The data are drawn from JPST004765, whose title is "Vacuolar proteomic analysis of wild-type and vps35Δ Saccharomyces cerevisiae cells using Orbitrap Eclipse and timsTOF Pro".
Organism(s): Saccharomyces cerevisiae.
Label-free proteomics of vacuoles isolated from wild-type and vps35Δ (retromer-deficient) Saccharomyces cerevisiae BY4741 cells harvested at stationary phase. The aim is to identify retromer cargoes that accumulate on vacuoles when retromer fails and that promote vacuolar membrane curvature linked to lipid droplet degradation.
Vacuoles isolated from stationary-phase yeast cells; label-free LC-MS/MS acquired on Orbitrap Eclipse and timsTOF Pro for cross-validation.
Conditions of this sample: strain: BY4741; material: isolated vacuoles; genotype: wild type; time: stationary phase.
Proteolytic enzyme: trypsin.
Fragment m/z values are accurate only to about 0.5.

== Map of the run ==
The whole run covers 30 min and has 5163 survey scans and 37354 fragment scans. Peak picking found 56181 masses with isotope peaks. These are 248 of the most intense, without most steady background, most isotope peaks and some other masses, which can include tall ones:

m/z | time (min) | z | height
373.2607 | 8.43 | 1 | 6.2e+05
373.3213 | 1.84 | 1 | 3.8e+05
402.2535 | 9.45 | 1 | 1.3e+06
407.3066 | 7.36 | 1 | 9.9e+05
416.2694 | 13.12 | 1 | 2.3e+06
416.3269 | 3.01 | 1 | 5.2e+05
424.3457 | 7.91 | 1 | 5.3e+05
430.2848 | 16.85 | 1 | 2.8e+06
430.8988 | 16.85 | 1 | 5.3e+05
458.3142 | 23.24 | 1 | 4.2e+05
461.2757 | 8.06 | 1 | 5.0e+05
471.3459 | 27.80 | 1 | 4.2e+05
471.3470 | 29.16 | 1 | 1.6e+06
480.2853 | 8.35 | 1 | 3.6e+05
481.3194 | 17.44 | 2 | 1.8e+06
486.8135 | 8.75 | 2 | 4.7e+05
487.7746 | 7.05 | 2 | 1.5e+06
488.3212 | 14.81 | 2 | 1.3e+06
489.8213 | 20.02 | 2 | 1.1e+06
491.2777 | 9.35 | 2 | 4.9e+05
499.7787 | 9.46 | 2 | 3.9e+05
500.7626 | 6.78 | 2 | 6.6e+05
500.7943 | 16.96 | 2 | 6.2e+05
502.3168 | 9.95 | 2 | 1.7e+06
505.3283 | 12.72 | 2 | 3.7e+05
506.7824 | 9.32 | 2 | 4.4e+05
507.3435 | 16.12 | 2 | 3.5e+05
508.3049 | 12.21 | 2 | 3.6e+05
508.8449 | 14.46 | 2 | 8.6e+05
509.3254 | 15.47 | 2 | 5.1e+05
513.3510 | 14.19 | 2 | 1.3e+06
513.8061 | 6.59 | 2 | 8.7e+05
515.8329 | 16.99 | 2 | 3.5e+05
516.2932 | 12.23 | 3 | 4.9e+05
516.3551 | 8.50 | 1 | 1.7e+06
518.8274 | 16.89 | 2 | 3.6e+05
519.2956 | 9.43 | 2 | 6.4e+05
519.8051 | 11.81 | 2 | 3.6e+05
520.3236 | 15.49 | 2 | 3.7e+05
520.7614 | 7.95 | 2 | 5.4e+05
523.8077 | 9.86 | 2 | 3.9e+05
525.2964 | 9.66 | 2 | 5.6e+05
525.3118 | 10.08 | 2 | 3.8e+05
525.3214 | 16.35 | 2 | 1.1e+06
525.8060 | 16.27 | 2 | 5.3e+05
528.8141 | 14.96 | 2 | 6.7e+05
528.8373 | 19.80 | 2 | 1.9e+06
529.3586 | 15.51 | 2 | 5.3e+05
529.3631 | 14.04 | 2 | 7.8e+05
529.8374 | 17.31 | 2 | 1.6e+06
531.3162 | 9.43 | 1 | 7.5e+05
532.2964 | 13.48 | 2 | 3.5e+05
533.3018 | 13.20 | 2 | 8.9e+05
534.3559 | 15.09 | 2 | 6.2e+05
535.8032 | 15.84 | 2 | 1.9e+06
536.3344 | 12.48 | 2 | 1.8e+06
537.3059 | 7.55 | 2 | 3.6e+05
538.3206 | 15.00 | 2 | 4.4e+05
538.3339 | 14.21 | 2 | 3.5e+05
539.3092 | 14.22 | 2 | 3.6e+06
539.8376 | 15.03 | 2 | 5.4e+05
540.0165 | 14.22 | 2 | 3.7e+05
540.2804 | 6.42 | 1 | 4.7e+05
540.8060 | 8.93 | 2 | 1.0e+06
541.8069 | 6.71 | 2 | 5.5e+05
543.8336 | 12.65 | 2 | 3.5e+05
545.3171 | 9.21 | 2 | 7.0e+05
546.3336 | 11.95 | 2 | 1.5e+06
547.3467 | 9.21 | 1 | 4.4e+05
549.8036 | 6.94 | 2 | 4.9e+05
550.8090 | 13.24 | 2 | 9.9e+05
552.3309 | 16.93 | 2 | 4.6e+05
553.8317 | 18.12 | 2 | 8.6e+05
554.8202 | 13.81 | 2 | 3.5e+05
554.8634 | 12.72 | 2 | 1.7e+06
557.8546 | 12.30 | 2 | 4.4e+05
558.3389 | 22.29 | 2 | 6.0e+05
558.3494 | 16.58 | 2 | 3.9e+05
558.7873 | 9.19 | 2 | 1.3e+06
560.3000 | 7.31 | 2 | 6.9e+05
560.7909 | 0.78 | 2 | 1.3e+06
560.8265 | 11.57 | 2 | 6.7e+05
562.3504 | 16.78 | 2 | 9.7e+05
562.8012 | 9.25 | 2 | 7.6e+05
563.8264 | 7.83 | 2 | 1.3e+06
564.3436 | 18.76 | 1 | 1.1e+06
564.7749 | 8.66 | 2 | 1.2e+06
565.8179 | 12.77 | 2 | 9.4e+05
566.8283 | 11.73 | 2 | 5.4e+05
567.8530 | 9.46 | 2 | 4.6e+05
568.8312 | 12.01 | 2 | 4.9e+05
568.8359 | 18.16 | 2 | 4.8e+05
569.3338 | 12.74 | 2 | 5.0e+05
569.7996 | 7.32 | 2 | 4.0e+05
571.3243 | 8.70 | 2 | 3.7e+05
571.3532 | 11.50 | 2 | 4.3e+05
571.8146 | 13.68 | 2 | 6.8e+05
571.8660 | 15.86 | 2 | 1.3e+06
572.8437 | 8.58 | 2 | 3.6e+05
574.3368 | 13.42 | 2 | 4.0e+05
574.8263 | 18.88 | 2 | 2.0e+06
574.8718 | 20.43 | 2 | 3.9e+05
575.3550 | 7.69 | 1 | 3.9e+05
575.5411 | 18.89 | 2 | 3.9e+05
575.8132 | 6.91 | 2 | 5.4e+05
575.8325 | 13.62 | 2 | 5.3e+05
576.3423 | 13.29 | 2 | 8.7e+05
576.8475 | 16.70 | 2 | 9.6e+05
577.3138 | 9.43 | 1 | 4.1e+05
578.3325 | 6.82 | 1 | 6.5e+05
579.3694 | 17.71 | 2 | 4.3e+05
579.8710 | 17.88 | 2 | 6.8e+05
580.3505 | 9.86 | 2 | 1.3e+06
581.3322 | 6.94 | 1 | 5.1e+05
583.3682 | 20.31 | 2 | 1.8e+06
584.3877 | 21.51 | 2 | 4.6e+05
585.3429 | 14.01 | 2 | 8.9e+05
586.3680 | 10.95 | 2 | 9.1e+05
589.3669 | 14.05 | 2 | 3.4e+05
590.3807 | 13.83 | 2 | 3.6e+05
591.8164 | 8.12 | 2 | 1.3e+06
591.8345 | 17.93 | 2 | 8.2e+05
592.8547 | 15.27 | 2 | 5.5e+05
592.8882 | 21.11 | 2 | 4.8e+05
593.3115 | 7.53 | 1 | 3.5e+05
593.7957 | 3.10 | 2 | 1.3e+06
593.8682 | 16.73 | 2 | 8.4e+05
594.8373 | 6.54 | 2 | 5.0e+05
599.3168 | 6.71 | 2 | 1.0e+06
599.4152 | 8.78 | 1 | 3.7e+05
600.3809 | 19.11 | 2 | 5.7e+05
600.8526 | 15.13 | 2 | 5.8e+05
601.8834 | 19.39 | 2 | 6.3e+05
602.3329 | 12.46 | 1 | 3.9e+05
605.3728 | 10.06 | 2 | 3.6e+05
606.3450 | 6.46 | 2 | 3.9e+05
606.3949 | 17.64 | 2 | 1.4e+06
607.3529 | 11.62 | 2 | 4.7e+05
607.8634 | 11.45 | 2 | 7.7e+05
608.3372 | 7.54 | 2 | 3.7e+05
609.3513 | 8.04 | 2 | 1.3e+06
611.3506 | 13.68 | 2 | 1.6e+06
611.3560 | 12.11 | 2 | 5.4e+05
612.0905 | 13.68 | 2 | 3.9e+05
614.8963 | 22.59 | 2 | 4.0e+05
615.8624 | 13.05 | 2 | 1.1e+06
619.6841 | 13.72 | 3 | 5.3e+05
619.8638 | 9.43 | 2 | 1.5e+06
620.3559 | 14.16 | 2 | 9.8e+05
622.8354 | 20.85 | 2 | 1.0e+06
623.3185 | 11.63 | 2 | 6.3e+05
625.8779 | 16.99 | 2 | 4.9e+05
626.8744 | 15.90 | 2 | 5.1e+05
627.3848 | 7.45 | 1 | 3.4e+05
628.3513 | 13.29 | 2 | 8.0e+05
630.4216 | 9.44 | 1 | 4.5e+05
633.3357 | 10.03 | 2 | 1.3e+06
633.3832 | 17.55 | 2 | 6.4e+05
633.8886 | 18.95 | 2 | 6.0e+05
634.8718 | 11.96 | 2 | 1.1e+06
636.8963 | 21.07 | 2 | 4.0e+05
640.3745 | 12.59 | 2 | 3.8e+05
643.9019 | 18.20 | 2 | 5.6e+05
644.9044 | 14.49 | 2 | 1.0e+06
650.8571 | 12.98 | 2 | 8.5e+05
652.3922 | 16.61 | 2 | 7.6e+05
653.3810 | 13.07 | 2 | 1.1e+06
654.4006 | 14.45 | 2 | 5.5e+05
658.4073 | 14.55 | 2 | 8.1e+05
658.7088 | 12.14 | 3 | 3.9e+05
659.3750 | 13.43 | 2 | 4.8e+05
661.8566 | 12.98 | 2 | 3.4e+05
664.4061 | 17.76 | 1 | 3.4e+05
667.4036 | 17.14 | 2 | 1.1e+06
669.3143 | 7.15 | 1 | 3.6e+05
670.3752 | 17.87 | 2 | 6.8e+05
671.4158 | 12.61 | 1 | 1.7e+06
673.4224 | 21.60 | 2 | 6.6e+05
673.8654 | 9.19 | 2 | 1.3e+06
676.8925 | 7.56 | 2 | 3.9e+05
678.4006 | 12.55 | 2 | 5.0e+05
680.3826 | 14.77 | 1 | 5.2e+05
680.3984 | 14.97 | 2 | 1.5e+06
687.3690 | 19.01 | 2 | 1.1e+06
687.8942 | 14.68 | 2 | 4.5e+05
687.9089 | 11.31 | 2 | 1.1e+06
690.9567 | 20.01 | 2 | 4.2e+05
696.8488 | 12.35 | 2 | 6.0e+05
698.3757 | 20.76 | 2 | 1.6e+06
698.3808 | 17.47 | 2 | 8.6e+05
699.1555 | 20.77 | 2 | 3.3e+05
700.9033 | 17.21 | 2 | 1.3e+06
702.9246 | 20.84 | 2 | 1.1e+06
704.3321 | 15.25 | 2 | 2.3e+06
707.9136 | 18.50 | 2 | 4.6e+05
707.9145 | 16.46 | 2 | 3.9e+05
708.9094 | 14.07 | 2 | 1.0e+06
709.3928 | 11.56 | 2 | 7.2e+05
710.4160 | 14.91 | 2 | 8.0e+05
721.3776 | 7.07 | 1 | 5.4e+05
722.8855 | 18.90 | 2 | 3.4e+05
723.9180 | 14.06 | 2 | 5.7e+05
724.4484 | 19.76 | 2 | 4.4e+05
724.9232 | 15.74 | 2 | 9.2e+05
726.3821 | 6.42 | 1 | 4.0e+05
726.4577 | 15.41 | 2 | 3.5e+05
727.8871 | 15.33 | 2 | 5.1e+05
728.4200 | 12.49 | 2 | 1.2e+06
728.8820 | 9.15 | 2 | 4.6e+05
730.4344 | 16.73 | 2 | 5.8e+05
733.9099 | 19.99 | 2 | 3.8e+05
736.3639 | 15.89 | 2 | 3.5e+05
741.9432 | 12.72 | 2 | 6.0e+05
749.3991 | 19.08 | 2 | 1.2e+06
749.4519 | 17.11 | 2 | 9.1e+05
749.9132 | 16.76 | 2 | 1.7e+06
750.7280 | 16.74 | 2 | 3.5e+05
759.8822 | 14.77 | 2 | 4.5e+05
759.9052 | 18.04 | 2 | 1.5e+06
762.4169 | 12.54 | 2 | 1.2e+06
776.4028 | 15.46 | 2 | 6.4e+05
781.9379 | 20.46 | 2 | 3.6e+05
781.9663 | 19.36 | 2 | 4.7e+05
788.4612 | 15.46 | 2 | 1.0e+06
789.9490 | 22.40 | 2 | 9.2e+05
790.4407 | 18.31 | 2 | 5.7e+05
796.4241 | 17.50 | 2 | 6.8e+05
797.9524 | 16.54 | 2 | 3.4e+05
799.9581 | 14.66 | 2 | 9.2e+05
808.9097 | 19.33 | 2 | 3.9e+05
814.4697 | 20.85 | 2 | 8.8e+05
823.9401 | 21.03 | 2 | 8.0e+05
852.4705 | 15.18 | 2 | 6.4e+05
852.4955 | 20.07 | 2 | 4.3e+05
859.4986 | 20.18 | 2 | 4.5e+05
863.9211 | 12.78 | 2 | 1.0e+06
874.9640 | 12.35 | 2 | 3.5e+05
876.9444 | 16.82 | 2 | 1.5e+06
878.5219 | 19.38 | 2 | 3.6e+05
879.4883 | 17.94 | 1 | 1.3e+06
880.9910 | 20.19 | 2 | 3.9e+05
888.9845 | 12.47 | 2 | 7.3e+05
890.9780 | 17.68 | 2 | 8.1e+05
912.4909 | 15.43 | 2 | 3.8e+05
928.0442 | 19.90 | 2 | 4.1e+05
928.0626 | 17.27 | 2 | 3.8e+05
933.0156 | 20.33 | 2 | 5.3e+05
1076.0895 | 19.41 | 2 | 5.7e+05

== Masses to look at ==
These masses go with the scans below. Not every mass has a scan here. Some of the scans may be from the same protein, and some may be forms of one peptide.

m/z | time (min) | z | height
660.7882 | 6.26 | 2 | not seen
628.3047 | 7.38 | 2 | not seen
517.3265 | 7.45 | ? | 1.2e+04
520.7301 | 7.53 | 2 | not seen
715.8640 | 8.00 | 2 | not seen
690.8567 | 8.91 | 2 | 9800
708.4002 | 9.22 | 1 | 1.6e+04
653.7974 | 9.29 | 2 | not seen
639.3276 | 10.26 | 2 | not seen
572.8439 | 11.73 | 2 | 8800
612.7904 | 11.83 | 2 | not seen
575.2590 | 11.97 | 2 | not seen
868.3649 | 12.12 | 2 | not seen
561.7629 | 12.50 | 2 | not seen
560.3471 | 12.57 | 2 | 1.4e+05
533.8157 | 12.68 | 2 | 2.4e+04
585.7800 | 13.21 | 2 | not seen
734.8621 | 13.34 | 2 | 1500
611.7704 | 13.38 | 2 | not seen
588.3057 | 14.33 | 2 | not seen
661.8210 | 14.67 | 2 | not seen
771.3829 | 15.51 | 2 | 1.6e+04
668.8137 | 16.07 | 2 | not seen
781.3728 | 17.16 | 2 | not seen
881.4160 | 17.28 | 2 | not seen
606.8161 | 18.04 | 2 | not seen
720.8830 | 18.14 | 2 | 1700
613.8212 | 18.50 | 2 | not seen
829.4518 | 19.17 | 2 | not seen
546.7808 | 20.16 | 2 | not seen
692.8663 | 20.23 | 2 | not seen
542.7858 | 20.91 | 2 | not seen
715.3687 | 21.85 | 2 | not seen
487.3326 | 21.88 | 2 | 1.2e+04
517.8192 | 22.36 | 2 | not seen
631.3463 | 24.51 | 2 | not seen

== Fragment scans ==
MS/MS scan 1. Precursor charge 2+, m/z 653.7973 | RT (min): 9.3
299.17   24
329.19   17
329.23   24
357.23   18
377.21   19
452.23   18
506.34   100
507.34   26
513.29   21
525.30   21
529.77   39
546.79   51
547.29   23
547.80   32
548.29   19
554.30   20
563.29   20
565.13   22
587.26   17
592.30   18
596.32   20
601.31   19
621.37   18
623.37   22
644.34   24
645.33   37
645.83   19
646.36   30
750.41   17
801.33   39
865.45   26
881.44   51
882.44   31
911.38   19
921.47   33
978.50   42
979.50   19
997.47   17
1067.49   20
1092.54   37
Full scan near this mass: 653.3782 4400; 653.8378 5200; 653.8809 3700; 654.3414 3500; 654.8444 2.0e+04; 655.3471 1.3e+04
Fragment ions: 506.34: y4, 621.37: y5, 750.41: y6, 921.47: y8, 978.50: y9, 1092.54: y10, 546.79: y10 2+, 596.32: y11 2+, 329.23: b3, 801.33: b8, 997.47: b10, 507.34: y4 M+1
Best hit: DVNGGNEDPVYK
How sure: almost certain

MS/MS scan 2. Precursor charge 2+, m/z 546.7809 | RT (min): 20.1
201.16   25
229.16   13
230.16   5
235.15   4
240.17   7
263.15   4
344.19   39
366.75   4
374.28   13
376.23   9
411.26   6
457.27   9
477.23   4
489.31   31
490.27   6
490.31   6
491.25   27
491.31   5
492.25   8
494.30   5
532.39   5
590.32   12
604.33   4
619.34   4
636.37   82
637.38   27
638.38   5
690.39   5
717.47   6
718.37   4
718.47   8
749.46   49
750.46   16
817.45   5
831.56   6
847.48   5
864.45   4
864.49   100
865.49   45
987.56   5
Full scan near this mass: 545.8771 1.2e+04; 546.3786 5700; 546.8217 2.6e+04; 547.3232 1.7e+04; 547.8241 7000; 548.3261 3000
Fragment ions: 376.23: y3, 489.31: y4, 636.37: y5, 749.46: y6, 864.49: y7, 229.16: b2, 344.19: b3, 457.27: b4, 604.33: b5, 717.47: b6, 619.34: y5-NH3, 847.48: y7-NH3, 201.16: a2, 637.38: y5 M+1, 750.46: y6 M+1, 865.49: y7 M+1
Best hit: IDDLFLDNK
How sure: almost certain

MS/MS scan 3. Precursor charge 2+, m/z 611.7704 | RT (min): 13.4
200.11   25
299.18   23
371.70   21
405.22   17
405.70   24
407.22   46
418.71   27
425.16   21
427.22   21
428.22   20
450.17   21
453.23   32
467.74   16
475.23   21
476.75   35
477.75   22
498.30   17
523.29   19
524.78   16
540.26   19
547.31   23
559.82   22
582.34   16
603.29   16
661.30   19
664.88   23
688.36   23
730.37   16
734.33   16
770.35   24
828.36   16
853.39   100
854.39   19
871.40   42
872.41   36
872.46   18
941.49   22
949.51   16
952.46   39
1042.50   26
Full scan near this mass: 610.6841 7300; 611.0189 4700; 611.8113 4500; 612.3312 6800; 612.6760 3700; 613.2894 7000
Fragment ions: 547.31: y9 2+, 540.26: b4, 871.40: b7, 853.39: b7-H2O, 952.46: b8-H2O, 425.16: a3, 453.23: y4 or b3, 770.35: y7 or b6, 854.39: b7-H2O M+1
Best hit: EHWSETTVAY
How sure: almost certain

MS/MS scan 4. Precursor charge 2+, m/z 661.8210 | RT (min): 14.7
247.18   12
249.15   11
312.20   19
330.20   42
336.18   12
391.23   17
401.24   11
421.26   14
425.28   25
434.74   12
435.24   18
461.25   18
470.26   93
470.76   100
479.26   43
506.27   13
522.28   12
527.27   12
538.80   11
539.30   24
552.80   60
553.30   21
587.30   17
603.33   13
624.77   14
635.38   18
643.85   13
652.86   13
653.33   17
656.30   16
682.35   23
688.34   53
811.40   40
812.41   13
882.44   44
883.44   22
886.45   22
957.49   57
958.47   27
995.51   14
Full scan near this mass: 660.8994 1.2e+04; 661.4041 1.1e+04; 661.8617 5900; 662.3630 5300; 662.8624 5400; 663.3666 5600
Fragment ions: 635.38: y6, 587.30: b5, 688.34: b6, 886.45: b8, 957.49: b9, 479.26: b9 2+, 552.80: b10 2+, 249.15: b2-NH3, 401.24: a3, 652.86: precursor-H2O 2+, 958.47: b9 M+1
Best hit: QHYSATPTAFVT
How sure: more likely than not

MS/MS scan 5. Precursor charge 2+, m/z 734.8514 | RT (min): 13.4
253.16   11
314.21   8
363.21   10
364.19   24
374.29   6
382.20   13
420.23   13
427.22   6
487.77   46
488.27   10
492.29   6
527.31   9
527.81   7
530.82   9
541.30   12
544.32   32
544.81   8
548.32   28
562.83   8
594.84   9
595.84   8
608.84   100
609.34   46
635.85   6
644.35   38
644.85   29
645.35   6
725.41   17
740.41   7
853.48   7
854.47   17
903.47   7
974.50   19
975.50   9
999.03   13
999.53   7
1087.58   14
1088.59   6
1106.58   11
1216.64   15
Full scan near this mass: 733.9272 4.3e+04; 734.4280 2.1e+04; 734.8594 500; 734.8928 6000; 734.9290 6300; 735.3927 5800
Fragment ions: 253.16: y2, 382.20: y3, 1106.58: y10, 363.21: b3, 420.23: b4, 548.32: b5, 645.35: b6, 974.50: b9, 487.77: b9 2+, 1087.58: b10, 544.32: b10 2+, 1216.64: b11, 364.19: y3-H2O, 608.84: b11 2+ or y11-H2O 2+, 644.35: b12 2+ or y12-H2O 2+, 975.50: b9 M+1
Best hit: YAQGKPEEALEAY
How sure: almost certain

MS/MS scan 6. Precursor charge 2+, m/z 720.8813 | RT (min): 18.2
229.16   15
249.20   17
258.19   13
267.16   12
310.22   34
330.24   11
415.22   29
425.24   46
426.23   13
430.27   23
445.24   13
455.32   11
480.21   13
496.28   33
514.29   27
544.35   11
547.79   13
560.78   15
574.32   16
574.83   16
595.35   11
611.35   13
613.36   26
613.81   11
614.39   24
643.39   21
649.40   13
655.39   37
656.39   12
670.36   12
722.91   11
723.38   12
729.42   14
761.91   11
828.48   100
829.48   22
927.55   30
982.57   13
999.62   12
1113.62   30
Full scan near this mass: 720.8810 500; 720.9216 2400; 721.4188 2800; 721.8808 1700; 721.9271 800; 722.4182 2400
Fragment ions: 430.27: y4, 614.39: y6, 729.42: y7, 828.48: y8, 927.55: y9, 1113.62: y11, 229.16: b2, 514.29: b5, 613.36: b6, 258.19: y2-H2O, 310.22: b3-H2O, 425.24: b4-H2O, 496.28: b5-H2O, 595.35: b6-H2O, 415.22: a4, 426.23: b4-H2O M+1, 829.48: y8 M+1
Best hit: EVVDAVVDAIGPEK
How sure: almost certain

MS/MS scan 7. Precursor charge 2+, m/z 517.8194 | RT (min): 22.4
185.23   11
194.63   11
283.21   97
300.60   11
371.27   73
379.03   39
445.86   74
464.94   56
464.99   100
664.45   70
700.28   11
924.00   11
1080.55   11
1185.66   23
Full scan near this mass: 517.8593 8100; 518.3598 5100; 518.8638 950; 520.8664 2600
Fragment ions: 664.45: y5, 371.27: b3
Best hit: EIKTIKFR
How sure: about even

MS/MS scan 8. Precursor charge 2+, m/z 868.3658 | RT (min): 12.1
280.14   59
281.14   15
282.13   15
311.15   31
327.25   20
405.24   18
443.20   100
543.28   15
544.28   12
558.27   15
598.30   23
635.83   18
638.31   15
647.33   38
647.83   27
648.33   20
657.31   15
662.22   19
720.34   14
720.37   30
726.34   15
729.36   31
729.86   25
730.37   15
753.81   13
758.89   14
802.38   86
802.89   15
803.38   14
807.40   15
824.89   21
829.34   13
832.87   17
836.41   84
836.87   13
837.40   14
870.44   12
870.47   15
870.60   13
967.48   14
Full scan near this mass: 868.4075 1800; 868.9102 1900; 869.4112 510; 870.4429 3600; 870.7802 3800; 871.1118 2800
Fragment ions: 280.14: y2, 443.20: y3, 720.37: b6, 807.40: b7, 647.33: b12 2+, 802.38: b14 2+, 638.31: y5-H2O
Best hit: DGLRYDSASDNVYM(ox)N
How sure: more likely than not

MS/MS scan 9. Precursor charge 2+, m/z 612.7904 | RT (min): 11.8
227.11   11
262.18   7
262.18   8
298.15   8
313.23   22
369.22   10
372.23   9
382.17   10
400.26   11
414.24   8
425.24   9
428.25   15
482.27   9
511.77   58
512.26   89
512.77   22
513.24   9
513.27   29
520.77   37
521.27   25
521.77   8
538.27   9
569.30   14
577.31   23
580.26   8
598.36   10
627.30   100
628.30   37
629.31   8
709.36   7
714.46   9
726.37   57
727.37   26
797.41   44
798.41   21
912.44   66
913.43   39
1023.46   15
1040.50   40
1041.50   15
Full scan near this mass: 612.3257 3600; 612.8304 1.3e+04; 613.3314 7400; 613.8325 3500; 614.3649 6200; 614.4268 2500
Fragment ions: 262.18: y2, 425.24: y3, 512.26: y4, 627.30: y5, 726.37: y6, 797.41: y7, 912.44: y8, 1040.50: y9, 520.77: y9 2+, 577.31: y10 2+, 313.23: b3, 428.25: b4, 598.36: b6, 709.36: y6-NH3, 1023.46: y9-NH3, 482.27: b5-NH3, 580.26: b6-H2O, 400.26: a4, 628.30: y5 M+1, 727.37: y6 M+1, 798.41: y7 M+1, 913.43: y8 M+1, 1041.50: y9 M+1
Best hit: ALQDAVDSYDK
How sure: almost certain

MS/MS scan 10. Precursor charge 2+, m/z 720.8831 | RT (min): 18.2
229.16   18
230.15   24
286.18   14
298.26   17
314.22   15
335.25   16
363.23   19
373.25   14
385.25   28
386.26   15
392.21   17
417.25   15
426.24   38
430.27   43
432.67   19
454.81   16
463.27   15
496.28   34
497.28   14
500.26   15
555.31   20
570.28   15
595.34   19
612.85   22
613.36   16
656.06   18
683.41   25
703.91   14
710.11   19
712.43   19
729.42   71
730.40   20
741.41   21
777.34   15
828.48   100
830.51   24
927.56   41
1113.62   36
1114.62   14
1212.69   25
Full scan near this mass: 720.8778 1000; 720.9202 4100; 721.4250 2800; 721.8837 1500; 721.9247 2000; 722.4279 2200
The same precursor as scan 6 and at about the same time. Recurring here: scan 6's b2, b6, y4, y7, y8, y9 and y11.
Fragment ions: 373.25: y3, 430.27: y4, 729.42: y7, 828.48: y8, 927.56: y9, 1113.62: y11, 1212.69: y12, 229.16: b2, 613.36: b6, 496.28: b5-H2O, 595.34: b6-H2O, 497.28: b5-H2O M+1, 730.40: y7 M+1, 1114.62: y11 M+1
Best hit: EVVDAVVDAIGPEK
How sure: almost certain

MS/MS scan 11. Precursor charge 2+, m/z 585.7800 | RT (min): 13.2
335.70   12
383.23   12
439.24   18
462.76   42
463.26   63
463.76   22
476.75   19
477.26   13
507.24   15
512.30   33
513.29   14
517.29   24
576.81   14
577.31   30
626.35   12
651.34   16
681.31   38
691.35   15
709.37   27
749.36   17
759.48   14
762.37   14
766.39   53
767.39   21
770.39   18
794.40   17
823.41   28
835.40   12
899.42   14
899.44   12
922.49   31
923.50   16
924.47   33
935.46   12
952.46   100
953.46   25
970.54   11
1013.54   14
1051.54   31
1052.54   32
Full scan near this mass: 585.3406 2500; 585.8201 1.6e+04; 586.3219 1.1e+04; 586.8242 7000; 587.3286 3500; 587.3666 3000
Fragment ions: 770.39: y7, 899.42: y8, 709.37: b7, 766.39: b8, 952.46: b9, 476.75: b9 2+, 1051.54: b10, 383.23: b4-H2O, 691.35: b7-H2O, 749.36: b8-NH3, 935.46: b9-NH3, 576.81: precursor-H2O 2+, 767.39: b8 M+1, 953.46: b9 M+1
Best hit: GTLEGHNGWVT
How sure: almost certain

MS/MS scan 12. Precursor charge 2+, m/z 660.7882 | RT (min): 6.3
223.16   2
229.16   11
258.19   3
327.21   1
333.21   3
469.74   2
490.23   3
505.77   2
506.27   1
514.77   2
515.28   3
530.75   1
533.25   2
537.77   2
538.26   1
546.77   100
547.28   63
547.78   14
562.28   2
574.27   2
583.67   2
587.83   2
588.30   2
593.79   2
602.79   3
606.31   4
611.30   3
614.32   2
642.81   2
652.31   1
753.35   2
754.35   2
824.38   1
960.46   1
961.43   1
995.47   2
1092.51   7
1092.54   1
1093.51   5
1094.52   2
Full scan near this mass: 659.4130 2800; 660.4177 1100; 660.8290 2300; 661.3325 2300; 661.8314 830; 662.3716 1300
Fragment ions: 333.21: y3, 606.31: y6, 753.35: y7, 1092.51: y11, 546.77: y11 2+, 611.30: y12 2+, 229.16: b2, 258.19: y2-H2O, 537.77: y11-H2O 2+
Best hit: VEPGNAM(ox)SGEGEK
How sure: almost certain

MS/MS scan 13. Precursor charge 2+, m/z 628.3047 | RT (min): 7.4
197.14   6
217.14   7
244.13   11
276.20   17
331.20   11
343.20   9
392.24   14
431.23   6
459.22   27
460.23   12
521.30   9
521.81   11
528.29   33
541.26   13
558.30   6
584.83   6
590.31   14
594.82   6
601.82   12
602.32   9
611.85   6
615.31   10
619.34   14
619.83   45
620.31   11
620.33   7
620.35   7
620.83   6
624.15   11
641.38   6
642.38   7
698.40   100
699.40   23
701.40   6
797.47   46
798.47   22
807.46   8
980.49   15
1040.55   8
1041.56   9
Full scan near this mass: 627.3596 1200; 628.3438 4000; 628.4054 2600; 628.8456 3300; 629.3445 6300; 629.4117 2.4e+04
Fragment ions: 276.20: y2, 528.29: y4, 641.38: y5, 698.40: y6, 797.47: y7, 1040.55: y9, 584.83: y10 2+, 459.22: b4, 558.30: b5, 615.31: b6, 980.49: b9, 541.26: b5-NH3, 431.23: a4, 619.34: precursor-H2O 2+, 699.40: y6 M+1, 798.47: y7 M+1
Best hit: SQNEVGLHDTR
How sure: almost certain

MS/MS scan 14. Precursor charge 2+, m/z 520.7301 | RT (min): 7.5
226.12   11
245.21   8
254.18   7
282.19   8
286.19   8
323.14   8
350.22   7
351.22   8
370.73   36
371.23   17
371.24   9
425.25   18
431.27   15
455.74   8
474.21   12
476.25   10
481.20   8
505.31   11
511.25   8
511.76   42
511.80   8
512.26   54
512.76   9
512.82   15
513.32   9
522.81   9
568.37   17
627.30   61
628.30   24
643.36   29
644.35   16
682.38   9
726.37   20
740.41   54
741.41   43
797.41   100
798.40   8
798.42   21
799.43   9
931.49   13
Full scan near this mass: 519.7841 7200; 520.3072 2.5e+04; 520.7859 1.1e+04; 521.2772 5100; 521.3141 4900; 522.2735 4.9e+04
Relative to scan 9, this peptide measures about 184.12 Da lighter. The peaks in common include scan 9's y3, y4, y5, y6 and y7.
Fragment ions: 425.25: y3, 512.26: y4, 627.30: y5, 726.37: y6, 797.41: y7, 245.21: y2-NH3, 226.12: b2-H2O, 511.25: b5-H2O, 511.76: precursor-H2O 2+, 628.30: y5 M+1, 798.40: y7 M+1
Best hit: QDAVDSYDK
How sure: almost certain

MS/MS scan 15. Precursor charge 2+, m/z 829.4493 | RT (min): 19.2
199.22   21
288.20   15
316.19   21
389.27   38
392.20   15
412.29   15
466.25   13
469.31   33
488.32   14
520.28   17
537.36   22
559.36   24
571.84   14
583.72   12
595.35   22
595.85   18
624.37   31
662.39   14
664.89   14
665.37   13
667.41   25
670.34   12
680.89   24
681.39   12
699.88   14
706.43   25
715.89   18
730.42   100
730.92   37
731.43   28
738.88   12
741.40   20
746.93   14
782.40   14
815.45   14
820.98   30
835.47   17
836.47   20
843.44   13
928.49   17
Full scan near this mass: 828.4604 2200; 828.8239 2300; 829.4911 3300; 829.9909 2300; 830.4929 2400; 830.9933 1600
Fragment ions: 288.20: y2, 488.32: y4, 559.36: y5, 706.43: y6, 835.47: y7, 595.35: y11 2+, 680.89: y14 2+, 730.42: y15 2+, 199.22: b2, 412.29: b5, 469.31: b6, 667.41: b8
Best hit: VVVGGGPTGVEFAAELR
How sure: almost certain

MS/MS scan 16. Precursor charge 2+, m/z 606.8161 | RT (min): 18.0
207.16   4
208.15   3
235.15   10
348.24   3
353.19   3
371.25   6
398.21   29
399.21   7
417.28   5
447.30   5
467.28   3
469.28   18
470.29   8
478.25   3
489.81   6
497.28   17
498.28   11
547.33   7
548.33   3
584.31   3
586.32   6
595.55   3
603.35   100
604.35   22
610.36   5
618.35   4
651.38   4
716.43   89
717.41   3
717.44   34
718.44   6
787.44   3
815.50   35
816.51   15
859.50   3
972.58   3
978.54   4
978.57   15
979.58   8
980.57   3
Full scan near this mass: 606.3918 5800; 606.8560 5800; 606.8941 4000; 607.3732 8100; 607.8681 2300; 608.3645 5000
Fragment ions: 417.28: y3, 603.35: y5, 716.43: y6, 815.50: y7, 978.57: y8, 489.81: y8 2+, 235.15: b2, 398.21: b3, 497.28: b4, 610.36: b5, 586.32: y5-NH3, 207.16: a2, 469.28: a4, 604.35: y5 M+1, 717.41: y6 M+1, 816.51: y7 M+1, 979.58: y8 M+1
Best hit: YAYVLGELER
How sure: almost certain

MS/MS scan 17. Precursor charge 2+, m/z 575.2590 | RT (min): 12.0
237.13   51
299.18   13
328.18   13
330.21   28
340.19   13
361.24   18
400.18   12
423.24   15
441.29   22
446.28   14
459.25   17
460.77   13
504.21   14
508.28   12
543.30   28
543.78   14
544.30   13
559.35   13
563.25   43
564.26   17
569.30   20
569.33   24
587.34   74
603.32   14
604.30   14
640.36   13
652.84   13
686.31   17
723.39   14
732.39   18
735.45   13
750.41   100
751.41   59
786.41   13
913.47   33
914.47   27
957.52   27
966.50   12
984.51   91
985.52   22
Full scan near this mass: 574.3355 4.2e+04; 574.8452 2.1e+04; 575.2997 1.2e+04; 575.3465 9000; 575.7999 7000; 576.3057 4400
Fragment ions: 237.13: y2, 400.18: y3, 563.25: y4, 587.34: b5, 750.41: b6, 913.47: b7, 984.51: b8, 328.18: b3-NH3, 441.29: b4-NH3, 569.33: b5-H2O, 732.39: b6-H2O, 966.50: b8-H2O, 559.35: a5, 564.26: y4 M+1, 751.41: b6 M+1, 985.52: b8 M+1
Best hit: KSELEYYAM(ox)
How sure: almost certain

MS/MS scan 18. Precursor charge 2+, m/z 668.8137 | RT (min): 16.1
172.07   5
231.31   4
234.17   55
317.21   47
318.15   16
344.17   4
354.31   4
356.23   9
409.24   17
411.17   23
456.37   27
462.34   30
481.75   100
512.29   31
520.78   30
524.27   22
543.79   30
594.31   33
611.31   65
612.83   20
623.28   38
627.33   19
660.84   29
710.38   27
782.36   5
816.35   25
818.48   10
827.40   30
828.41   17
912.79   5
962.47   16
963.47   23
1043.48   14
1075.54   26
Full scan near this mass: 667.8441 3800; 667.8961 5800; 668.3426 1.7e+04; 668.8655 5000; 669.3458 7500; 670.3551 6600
Fragment ions: 409.24: y3, 524.27: y4, 611.31: y5, 710.38: y6, 962.47: y8, 481.75: y8 2+, 1075.54: y9, 512.29: b4, 627.33: b5, 1043.48: b9, 594.31: y5-NH3, 234.17: a2
Best hit: NFIHDVSDDFK
How sure: almost certain

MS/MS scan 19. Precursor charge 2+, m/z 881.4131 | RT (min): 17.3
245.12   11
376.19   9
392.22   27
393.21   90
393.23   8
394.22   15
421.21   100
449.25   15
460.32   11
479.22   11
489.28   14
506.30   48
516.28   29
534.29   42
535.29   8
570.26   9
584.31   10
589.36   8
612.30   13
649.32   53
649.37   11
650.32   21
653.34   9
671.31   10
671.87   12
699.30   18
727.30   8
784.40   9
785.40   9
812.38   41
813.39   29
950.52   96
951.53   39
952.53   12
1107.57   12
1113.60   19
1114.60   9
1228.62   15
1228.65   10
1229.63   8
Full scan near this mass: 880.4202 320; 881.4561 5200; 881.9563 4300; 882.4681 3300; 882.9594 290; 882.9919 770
Fragment ions: 460.32: y4, 589.36: y5, 950.52: y8, 1113.60: y9, 1228.62: y10, 671.31: y11 2+, 421.21: b4, 534.29: b5, 649.32: b6, 812.38: b7, 516.28: b5-H2O, 393.21: a4, 506.30: a5, 784.40: a7, 535.29: b5 M+1, 951.53: y8 M+1, 1114.60: y9 M+1
Best hit: AEGYIDYPTYEEALK
How sure: highly likely

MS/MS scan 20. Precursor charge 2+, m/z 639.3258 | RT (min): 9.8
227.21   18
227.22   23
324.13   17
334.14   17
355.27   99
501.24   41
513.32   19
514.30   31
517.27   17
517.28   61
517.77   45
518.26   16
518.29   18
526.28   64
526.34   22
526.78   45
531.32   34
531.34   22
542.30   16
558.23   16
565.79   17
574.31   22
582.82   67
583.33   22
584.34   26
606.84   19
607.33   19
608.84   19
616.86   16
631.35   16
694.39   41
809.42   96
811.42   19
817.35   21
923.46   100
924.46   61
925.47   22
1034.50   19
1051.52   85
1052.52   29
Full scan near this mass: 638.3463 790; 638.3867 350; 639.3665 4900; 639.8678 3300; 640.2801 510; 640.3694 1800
Fragment ions: 531.32: y5, 694.39: y6, 809.42: y7, 923.46: y8, 1051.52: y9, 526.28: y9 2+, 582.82: y10 2+, 227.22: b2, 355.27: b3, 584.34: b5, 513.32: y5-H2O, 514.30: y5-NH3, 1034.50: y9-NH3, 517.27: y9-H2O 2+, 924.46: y8 M+1, 1052.52: y9 M+1
Best hit: LLQNDYQNAAK
How sure: almost certain

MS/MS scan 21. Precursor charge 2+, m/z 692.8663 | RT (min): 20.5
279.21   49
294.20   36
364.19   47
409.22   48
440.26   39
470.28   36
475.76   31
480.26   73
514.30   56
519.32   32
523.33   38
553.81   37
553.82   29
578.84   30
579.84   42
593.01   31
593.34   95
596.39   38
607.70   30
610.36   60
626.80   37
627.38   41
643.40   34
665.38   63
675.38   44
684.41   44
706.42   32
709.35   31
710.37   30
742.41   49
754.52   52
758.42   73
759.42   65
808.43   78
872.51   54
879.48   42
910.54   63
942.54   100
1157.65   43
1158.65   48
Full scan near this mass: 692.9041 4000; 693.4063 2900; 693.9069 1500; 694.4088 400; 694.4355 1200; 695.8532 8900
Fragment ions: 279.21: y2, 643.40: y6, 758.42: y7, 942.54: y9, 1157.65: y11, 514.30: b5, 627.38: b6, 742.41: b7, 553.82: b11 2+, 610.36: b12 2+ or b6-NH3
Best hit: NISQAIDGHVAIF
How sure: almost certain

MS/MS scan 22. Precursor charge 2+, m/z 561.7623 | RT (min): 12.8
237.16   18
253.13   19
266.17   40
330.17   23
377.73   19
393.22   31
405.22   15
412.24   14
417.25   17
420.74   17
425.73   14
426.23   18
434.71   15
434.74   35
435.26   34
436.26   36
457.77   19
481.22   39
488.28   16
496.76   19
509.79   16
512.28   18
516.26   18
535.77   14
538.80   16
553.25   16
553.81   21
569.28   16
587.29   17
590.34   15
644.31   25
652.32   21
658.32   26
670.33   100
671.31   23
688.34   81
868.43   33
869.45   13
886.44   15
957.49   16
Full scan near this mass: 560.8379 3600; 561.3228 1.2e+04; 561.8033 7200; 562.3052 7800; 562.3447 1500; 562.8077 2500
Fragment ions: 237.16: y2, 435.26: y4, 266.17: b2, 516.26: b4, 587.29: b5, 688.34: b6, 393.22: b7 2+, 886.44: b8, 957.49: b9, 417.25: y4-H2O, 412.24: b3-NH3, 569.28: b5-H2O, 670.33: b6-H2O, 868.43: b8-H2O, 488.28: a4
Best hit: QHYSATPTAF
How sure: almost certain

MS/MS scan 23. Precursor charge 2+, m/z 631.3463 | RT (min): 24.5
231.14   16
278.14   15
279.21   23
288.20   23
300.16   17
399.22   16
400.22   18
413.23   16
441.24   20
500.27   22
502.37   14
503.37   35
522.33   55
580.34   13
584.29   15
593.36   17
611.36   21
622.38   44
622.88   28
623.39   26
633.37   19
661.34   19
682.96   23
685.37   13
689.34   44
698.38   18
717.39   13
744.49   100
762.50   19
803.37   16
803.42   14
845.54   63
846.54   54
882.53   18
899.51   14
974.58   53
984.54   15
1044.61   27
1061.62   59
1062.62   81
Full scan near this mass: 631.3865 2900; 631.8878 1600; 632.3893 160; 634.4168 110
Fragment ions: 502.37: y4, 744.49: y6, 845.54: y7, 974.58: y8, 1061.62: y9, 288.20: b3, 1044.61: y9-NH3, 522.33: y9-H2O 2+, 399.22: b4-H2O, 400.22: b4-NH3, 500.27: b5-H2O, 984.54: b9-H2O, 622.38: precursor-H2O 2+
Best hit: SLSETIEELLK
How sure: almost certain

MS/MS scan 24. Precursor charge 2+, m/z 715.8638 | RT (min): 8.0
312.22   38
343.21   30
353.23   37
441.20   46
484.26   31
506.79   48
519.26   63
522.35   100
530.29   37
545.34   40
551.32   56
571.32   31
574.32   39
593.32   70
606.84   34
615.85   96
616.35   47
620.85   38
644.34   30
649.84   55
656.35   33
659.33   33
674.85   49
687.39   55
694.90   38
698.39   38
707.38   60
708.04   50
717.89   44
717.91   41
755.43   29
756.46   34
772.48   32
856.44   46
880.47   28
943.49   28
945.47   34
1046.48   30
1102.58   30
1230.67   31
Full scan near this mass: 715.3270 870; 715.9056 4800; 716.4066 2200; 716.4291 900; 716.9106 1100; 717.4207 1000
Fragment ions: 545.34: y6, 616.35: y7, 772.48: y8, 551.32: y11 2+, 1230.67: y12, 615.85: y12 2+, 530.29: b5, 659.33: b6, 943.49: b9, 755.43: y8-NH3, 312.22: b3-H2O, 441.20: b4-H2O
Best hit: SIEEAERAGNAGVK
How sure: almost certain

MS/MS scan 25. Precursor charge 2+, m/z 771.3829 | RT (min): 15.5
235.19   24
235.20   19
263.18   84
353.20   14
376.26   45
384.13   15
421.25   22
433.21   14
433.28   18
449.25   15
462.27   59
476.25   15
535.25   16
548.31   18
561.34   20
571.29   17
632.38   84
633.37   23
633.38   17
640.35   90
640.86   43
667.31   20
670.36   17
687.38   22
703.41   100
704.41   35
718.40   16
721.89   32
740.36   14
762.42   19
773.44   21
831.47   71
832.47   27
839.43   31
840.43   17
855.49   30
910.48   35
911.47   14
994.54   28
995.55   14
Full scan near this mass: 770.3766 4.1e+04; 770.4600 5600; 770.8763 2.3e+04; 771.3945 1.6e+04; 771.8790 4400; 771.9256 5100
Fragment ions: 462.27: y4, 561.34: y5, 632.38: y6, 703.41: y7, 831.47: y8, 994.54: y9, 640.35: y12 2+, 721.89: y13 2+, 263.18: b2, 376.26: b3, 433.28: b4, 548.31: b5, 839.43: b7, 910.48: b8, 235.19: a2, 762.42: precursor-H2O 2+, 633.37: y6 M+1, 704.41: y7 M+1, 832.47: y8 M+1, 840.43: b7 M+1, 911.47: b8 M+1, 995.55: y9 M+1
Best hit: VYLGDYQAAVDTAR
How sure: almost certain

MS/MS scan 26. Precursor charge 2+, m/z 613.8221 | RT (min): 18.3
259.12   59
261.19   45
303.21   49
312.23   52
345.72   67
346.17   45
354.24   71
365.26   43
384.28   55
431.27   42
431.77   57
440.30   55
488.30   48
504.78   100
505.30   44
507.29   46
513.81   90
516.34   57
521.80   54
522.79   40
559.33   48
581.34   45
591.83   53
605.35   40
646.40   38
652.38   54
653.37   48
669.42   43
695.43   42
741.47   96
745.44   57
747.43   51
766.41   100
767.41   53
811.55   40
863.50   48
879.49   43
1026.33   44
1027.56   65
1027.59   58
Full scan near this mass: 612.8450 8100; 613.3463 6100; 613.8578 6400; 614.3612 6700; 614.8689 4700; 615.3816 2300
Fragment ions: 581.34: y5, 652.38: y6, 766.41: y7, 879.49: y8, 440.30: y8 2+, 1026.33: y9, 513.81: y9 2+, 646.40: b6, 767.41: y7 M+1
Best hit: SIFLNAGDYVK
How sure: almost certain

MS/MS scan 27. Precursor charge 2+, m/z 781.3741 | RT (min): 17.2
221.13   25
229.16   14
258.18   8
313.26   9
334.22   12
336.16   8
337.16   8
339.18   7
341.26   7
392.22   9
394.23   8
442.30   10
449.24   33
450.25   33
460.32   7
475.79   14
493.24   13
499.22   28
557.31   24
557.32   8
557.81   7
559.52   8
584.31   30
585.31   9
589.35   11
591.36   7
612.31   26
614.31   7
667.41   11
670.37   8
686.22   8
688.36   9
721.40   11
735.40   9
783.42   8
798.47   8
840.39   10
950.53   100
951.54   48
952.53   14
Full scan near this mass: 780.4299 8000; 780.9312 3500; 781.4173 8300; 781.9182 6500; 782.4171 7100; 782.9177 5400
Compared with scan 19, the neutral mass is about 200.08 Da lighter. Recurring here: scan 19's y4, y5 and y8. Moved by the same mass: that scan's b4 to 221.13 (b2 here), b5 to 334.22 (b3 here), b6 to 449.24 (b4 here), b7 to 612.31 (b5 here).
Fragment ions: 460.32: y4, 589.35: y5, 950.53: y8, 475.79: y8 2+, 557.31: y9 2+, 221.13: b2, 334.22: b3, 449.24: b4, 612.31: b5, 313.26: y3-H2O, 442.30: y4-H2O, 735.40: y6-NH3, 584.31: a5, 951.54: y8 M+1
Best hit: GYIDYPTYEEALK
How sure: almost certain

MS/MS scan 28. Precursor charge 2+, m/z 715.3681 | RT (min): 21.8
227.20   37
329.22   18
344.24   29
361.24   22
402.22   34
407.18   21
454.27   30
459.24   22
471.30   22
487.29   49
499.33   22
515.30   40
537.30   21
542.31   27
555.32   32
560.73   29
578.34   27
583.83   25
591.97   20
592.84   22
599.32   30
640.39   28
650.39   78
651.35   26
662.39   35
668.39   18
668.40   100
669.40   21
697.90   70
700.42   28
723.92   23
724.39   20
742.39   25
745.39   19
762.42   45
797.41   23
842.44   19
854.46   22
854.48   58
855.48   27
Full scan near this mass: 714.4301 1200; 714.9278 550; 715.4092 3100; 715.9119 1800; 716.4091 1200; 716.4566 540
Fragment ions: 361.24: y4, 762.42: y7, 329.22: b3, 555.32: b5, 668.40: b6, 854.48: b7, 471.30: y5-H2O, 745.39: y7-NH3, 537.30: b5-H2O, 650.39: b6-H2O, 669.40: b6 M+1, 855.48: b7 M+1
Best hit: INTPELWSQIGTA
How sure: more likely than not

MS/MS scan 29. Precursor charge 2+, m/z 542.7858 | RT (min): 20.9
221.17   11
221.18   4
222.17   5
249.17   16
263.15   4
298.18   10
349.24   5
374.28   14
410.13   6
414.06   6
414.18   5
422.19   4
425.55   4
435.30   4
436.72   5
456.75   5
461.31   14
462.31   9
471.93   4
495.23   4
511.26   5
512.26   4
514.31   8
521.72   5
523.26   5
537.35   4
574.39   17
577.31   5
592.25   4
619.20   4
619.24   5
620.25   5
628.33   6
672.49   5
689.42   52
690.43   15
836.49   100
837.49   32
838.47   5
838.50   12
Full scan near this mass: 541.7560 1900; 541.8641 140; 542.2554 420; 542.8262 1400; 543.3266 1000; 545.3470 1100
Fragment ions: 374.28: y4, 461.31: y5, 574.39: y6, 689.42: y7, 836.49: y8, 249.17: b2, 511.26: b4, 221.17: a2, 690.43: y7 M+1, 837.49: y8 M+1
Best hit: TFFDISIGGK
How sure: almost certain

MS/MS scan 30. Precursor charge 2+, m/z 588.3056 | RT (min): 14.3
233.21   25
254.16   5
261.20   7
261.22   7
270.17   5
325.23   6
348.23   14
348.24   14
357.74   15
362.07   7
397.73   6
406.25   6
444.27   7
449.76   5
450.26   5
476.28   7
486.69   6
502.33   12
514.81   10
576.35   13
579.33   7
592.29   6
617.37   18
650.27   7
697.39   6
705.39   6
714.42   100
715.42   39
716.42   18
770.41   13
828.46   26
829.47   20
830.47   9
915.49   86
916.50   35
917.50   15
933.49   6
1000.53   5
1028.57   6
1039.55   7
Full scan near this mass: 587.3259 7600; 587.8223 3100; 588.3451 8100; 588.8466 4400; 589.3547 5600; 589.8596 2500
Fragment ions: 502.33: y4, 617.37: y5, 714.42: y6, 357.74: y6 2+, 828.46: y7, 915.49: y8, 1028.57: y9, 514.81: y9 2+, 261.20: b2, 348.23: b3, 697.39: y6-NH3, 444.27: b4-H2O, 770.41: b7-NH3, 233.21: a2, 579.33: precursor-H2O 2+, 715.42: y6 M+1, 916.50: y8 M+1
Best hit: FISNPDLVDR
How sure: almost certain

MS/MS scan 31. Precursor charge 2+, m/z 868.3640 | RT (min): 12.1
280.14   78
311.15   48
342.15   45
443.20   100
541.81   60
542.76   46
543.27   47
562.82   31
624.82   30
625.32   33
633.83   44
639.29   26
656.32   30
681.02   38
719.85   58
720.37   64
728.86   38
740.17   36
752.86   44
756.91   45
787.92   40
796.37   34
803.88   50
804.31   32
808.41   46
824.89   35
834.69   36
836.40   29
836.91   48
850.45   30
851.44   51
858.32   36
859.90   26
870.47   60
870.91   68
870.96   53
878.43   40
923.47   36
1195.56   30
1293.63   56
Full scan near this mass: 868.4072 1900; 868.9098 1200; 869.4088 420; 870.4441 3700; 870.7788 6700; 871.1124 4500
Fragment ions: 280.14: y2, 443.20: y3, 656.32: y5, 858.32: y7, 720.37: b6, 878.43: b8, 1293.63: b12, 728.86: b13 2+, 639.29: y5-NH3
Best hit: DGLRYDSASDNVYM(ox)N
How sure: highly likely

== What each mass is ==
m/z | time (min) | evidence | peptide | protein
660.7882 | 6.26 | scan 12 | VEPGNAM(ox)SGEGEK | PHO88
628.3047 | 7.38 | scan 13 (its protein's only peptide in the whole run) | SQNEVGLHDTR | PTM1 (rests on one peptide)
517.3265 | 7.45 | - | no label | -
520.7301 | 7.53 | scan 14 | QDAVDSYDK | CHC1
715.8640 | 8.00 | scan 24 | SIEEAERAGNAGVK | PHO88
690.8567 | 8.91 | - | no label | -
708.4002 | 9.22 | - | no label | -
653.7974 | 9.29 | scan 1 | DVNGGNEDPVYK | HYR1
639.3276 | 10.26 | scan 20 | LLQNDYQNAAK | CHC1
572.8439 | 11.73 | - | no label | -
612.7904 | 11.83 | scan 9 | ALQDAVDSYDK | CHC1
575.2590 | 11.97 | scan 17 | KSELEYYAM(ox) | RPL30
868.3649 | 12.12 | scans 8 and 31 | DGLRYDSASDNVYM(ox)N | OYE2
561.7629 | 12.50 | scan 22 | QHYSATPTAF | CSC1
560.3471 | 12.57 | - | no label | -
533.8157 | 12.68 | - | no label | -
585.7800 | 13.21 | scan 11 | GTLEGHNGWVT | ASC1
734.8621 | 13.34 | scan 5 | YAQGKPEEALEAY | SGT2
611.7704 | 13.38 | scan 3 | EHWSETTVAY | GPD1 (or a close relative)
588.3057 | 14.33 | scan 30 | FISNPDLVDR | OYE2
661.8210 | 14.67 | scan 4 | QHYSATPTAFVT (uncertain) | CSC1, if the peptide is right
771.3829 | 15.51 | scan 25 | VYLGDYQAAVDTAR | CHC1
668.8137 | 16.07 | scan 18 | NFIHDVSDDFK | SEC21
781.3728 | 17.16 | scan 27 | GYIDYPTYEEALK | OYE2
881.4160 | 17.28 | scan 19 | AEGYIDYPTYEEALK | OYE2
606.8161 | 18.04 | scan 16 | YAYVLGELER | OYE2
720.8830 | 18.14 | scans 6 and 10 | EVVDAVVDAIGPEK | OYE2
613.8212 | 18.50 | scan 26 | SIFLNAGDYVK | SEC21
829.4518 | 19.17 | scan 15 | VVVGGGPTGVEFAAELR | NDE1
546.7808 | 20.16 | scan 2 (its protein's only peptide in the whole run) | IDDLFLDNK | GDH2 (rests on one peptide)
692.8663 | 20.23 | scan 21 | NISQAIDGHVAIF | CHC1
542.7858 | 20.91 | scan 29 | TFFDISIGGK | CPR6
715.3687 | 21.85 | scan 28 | INTPELWSQIGTA (uncertain) | CHC1, if the peptide is right
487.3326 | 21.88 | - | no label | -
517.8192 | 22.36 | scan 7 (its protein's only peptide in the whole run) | EIKTIKFR (uncertain) | VIK1, if the peptide is right (rests on one peptide)
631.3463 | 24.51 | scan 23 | SLSETIEELLK | HYR1

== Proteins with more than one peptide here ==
- Scans 1 and 23: 2 peptides of Glutathione peroxidase-like peroxiredoxin HYR1 (HYR1, P40581). These scans cover residues 97-108 and 150-160 of its 163 residues.
- Scans 6, 10, 16, 19, 27, 30 and 31: 6 peptides of NADPH dehydrogenase 2 (OYE2, Q03558). These scans cover residues 131-145, 227-240, 266-275, 351-360 and 380-394 of its 400 residues. Scan 8 may belong here too.
- Scans 9, 14, 20, 21 and 25: 5 peptides of Clathrin heavy chain (CHC1, P22137). These scans cover residues 192-204, 378-388, 1238-1251 and 1485-1495 of its 1653 residues. Scan 28 may belong here too.
- Scans 12 and 24: 2 peptides of SRP-independent targeting protein 3 (PHO88, P38264). These scans cover residues 66-78 and 173-186 of its 188 residues.
- Scans 18 and 26: 2 peptides of Coatomer subunit gamma (SEC21, P32074). These scans cover residues 384-394 and 815-825 of its 935 residues.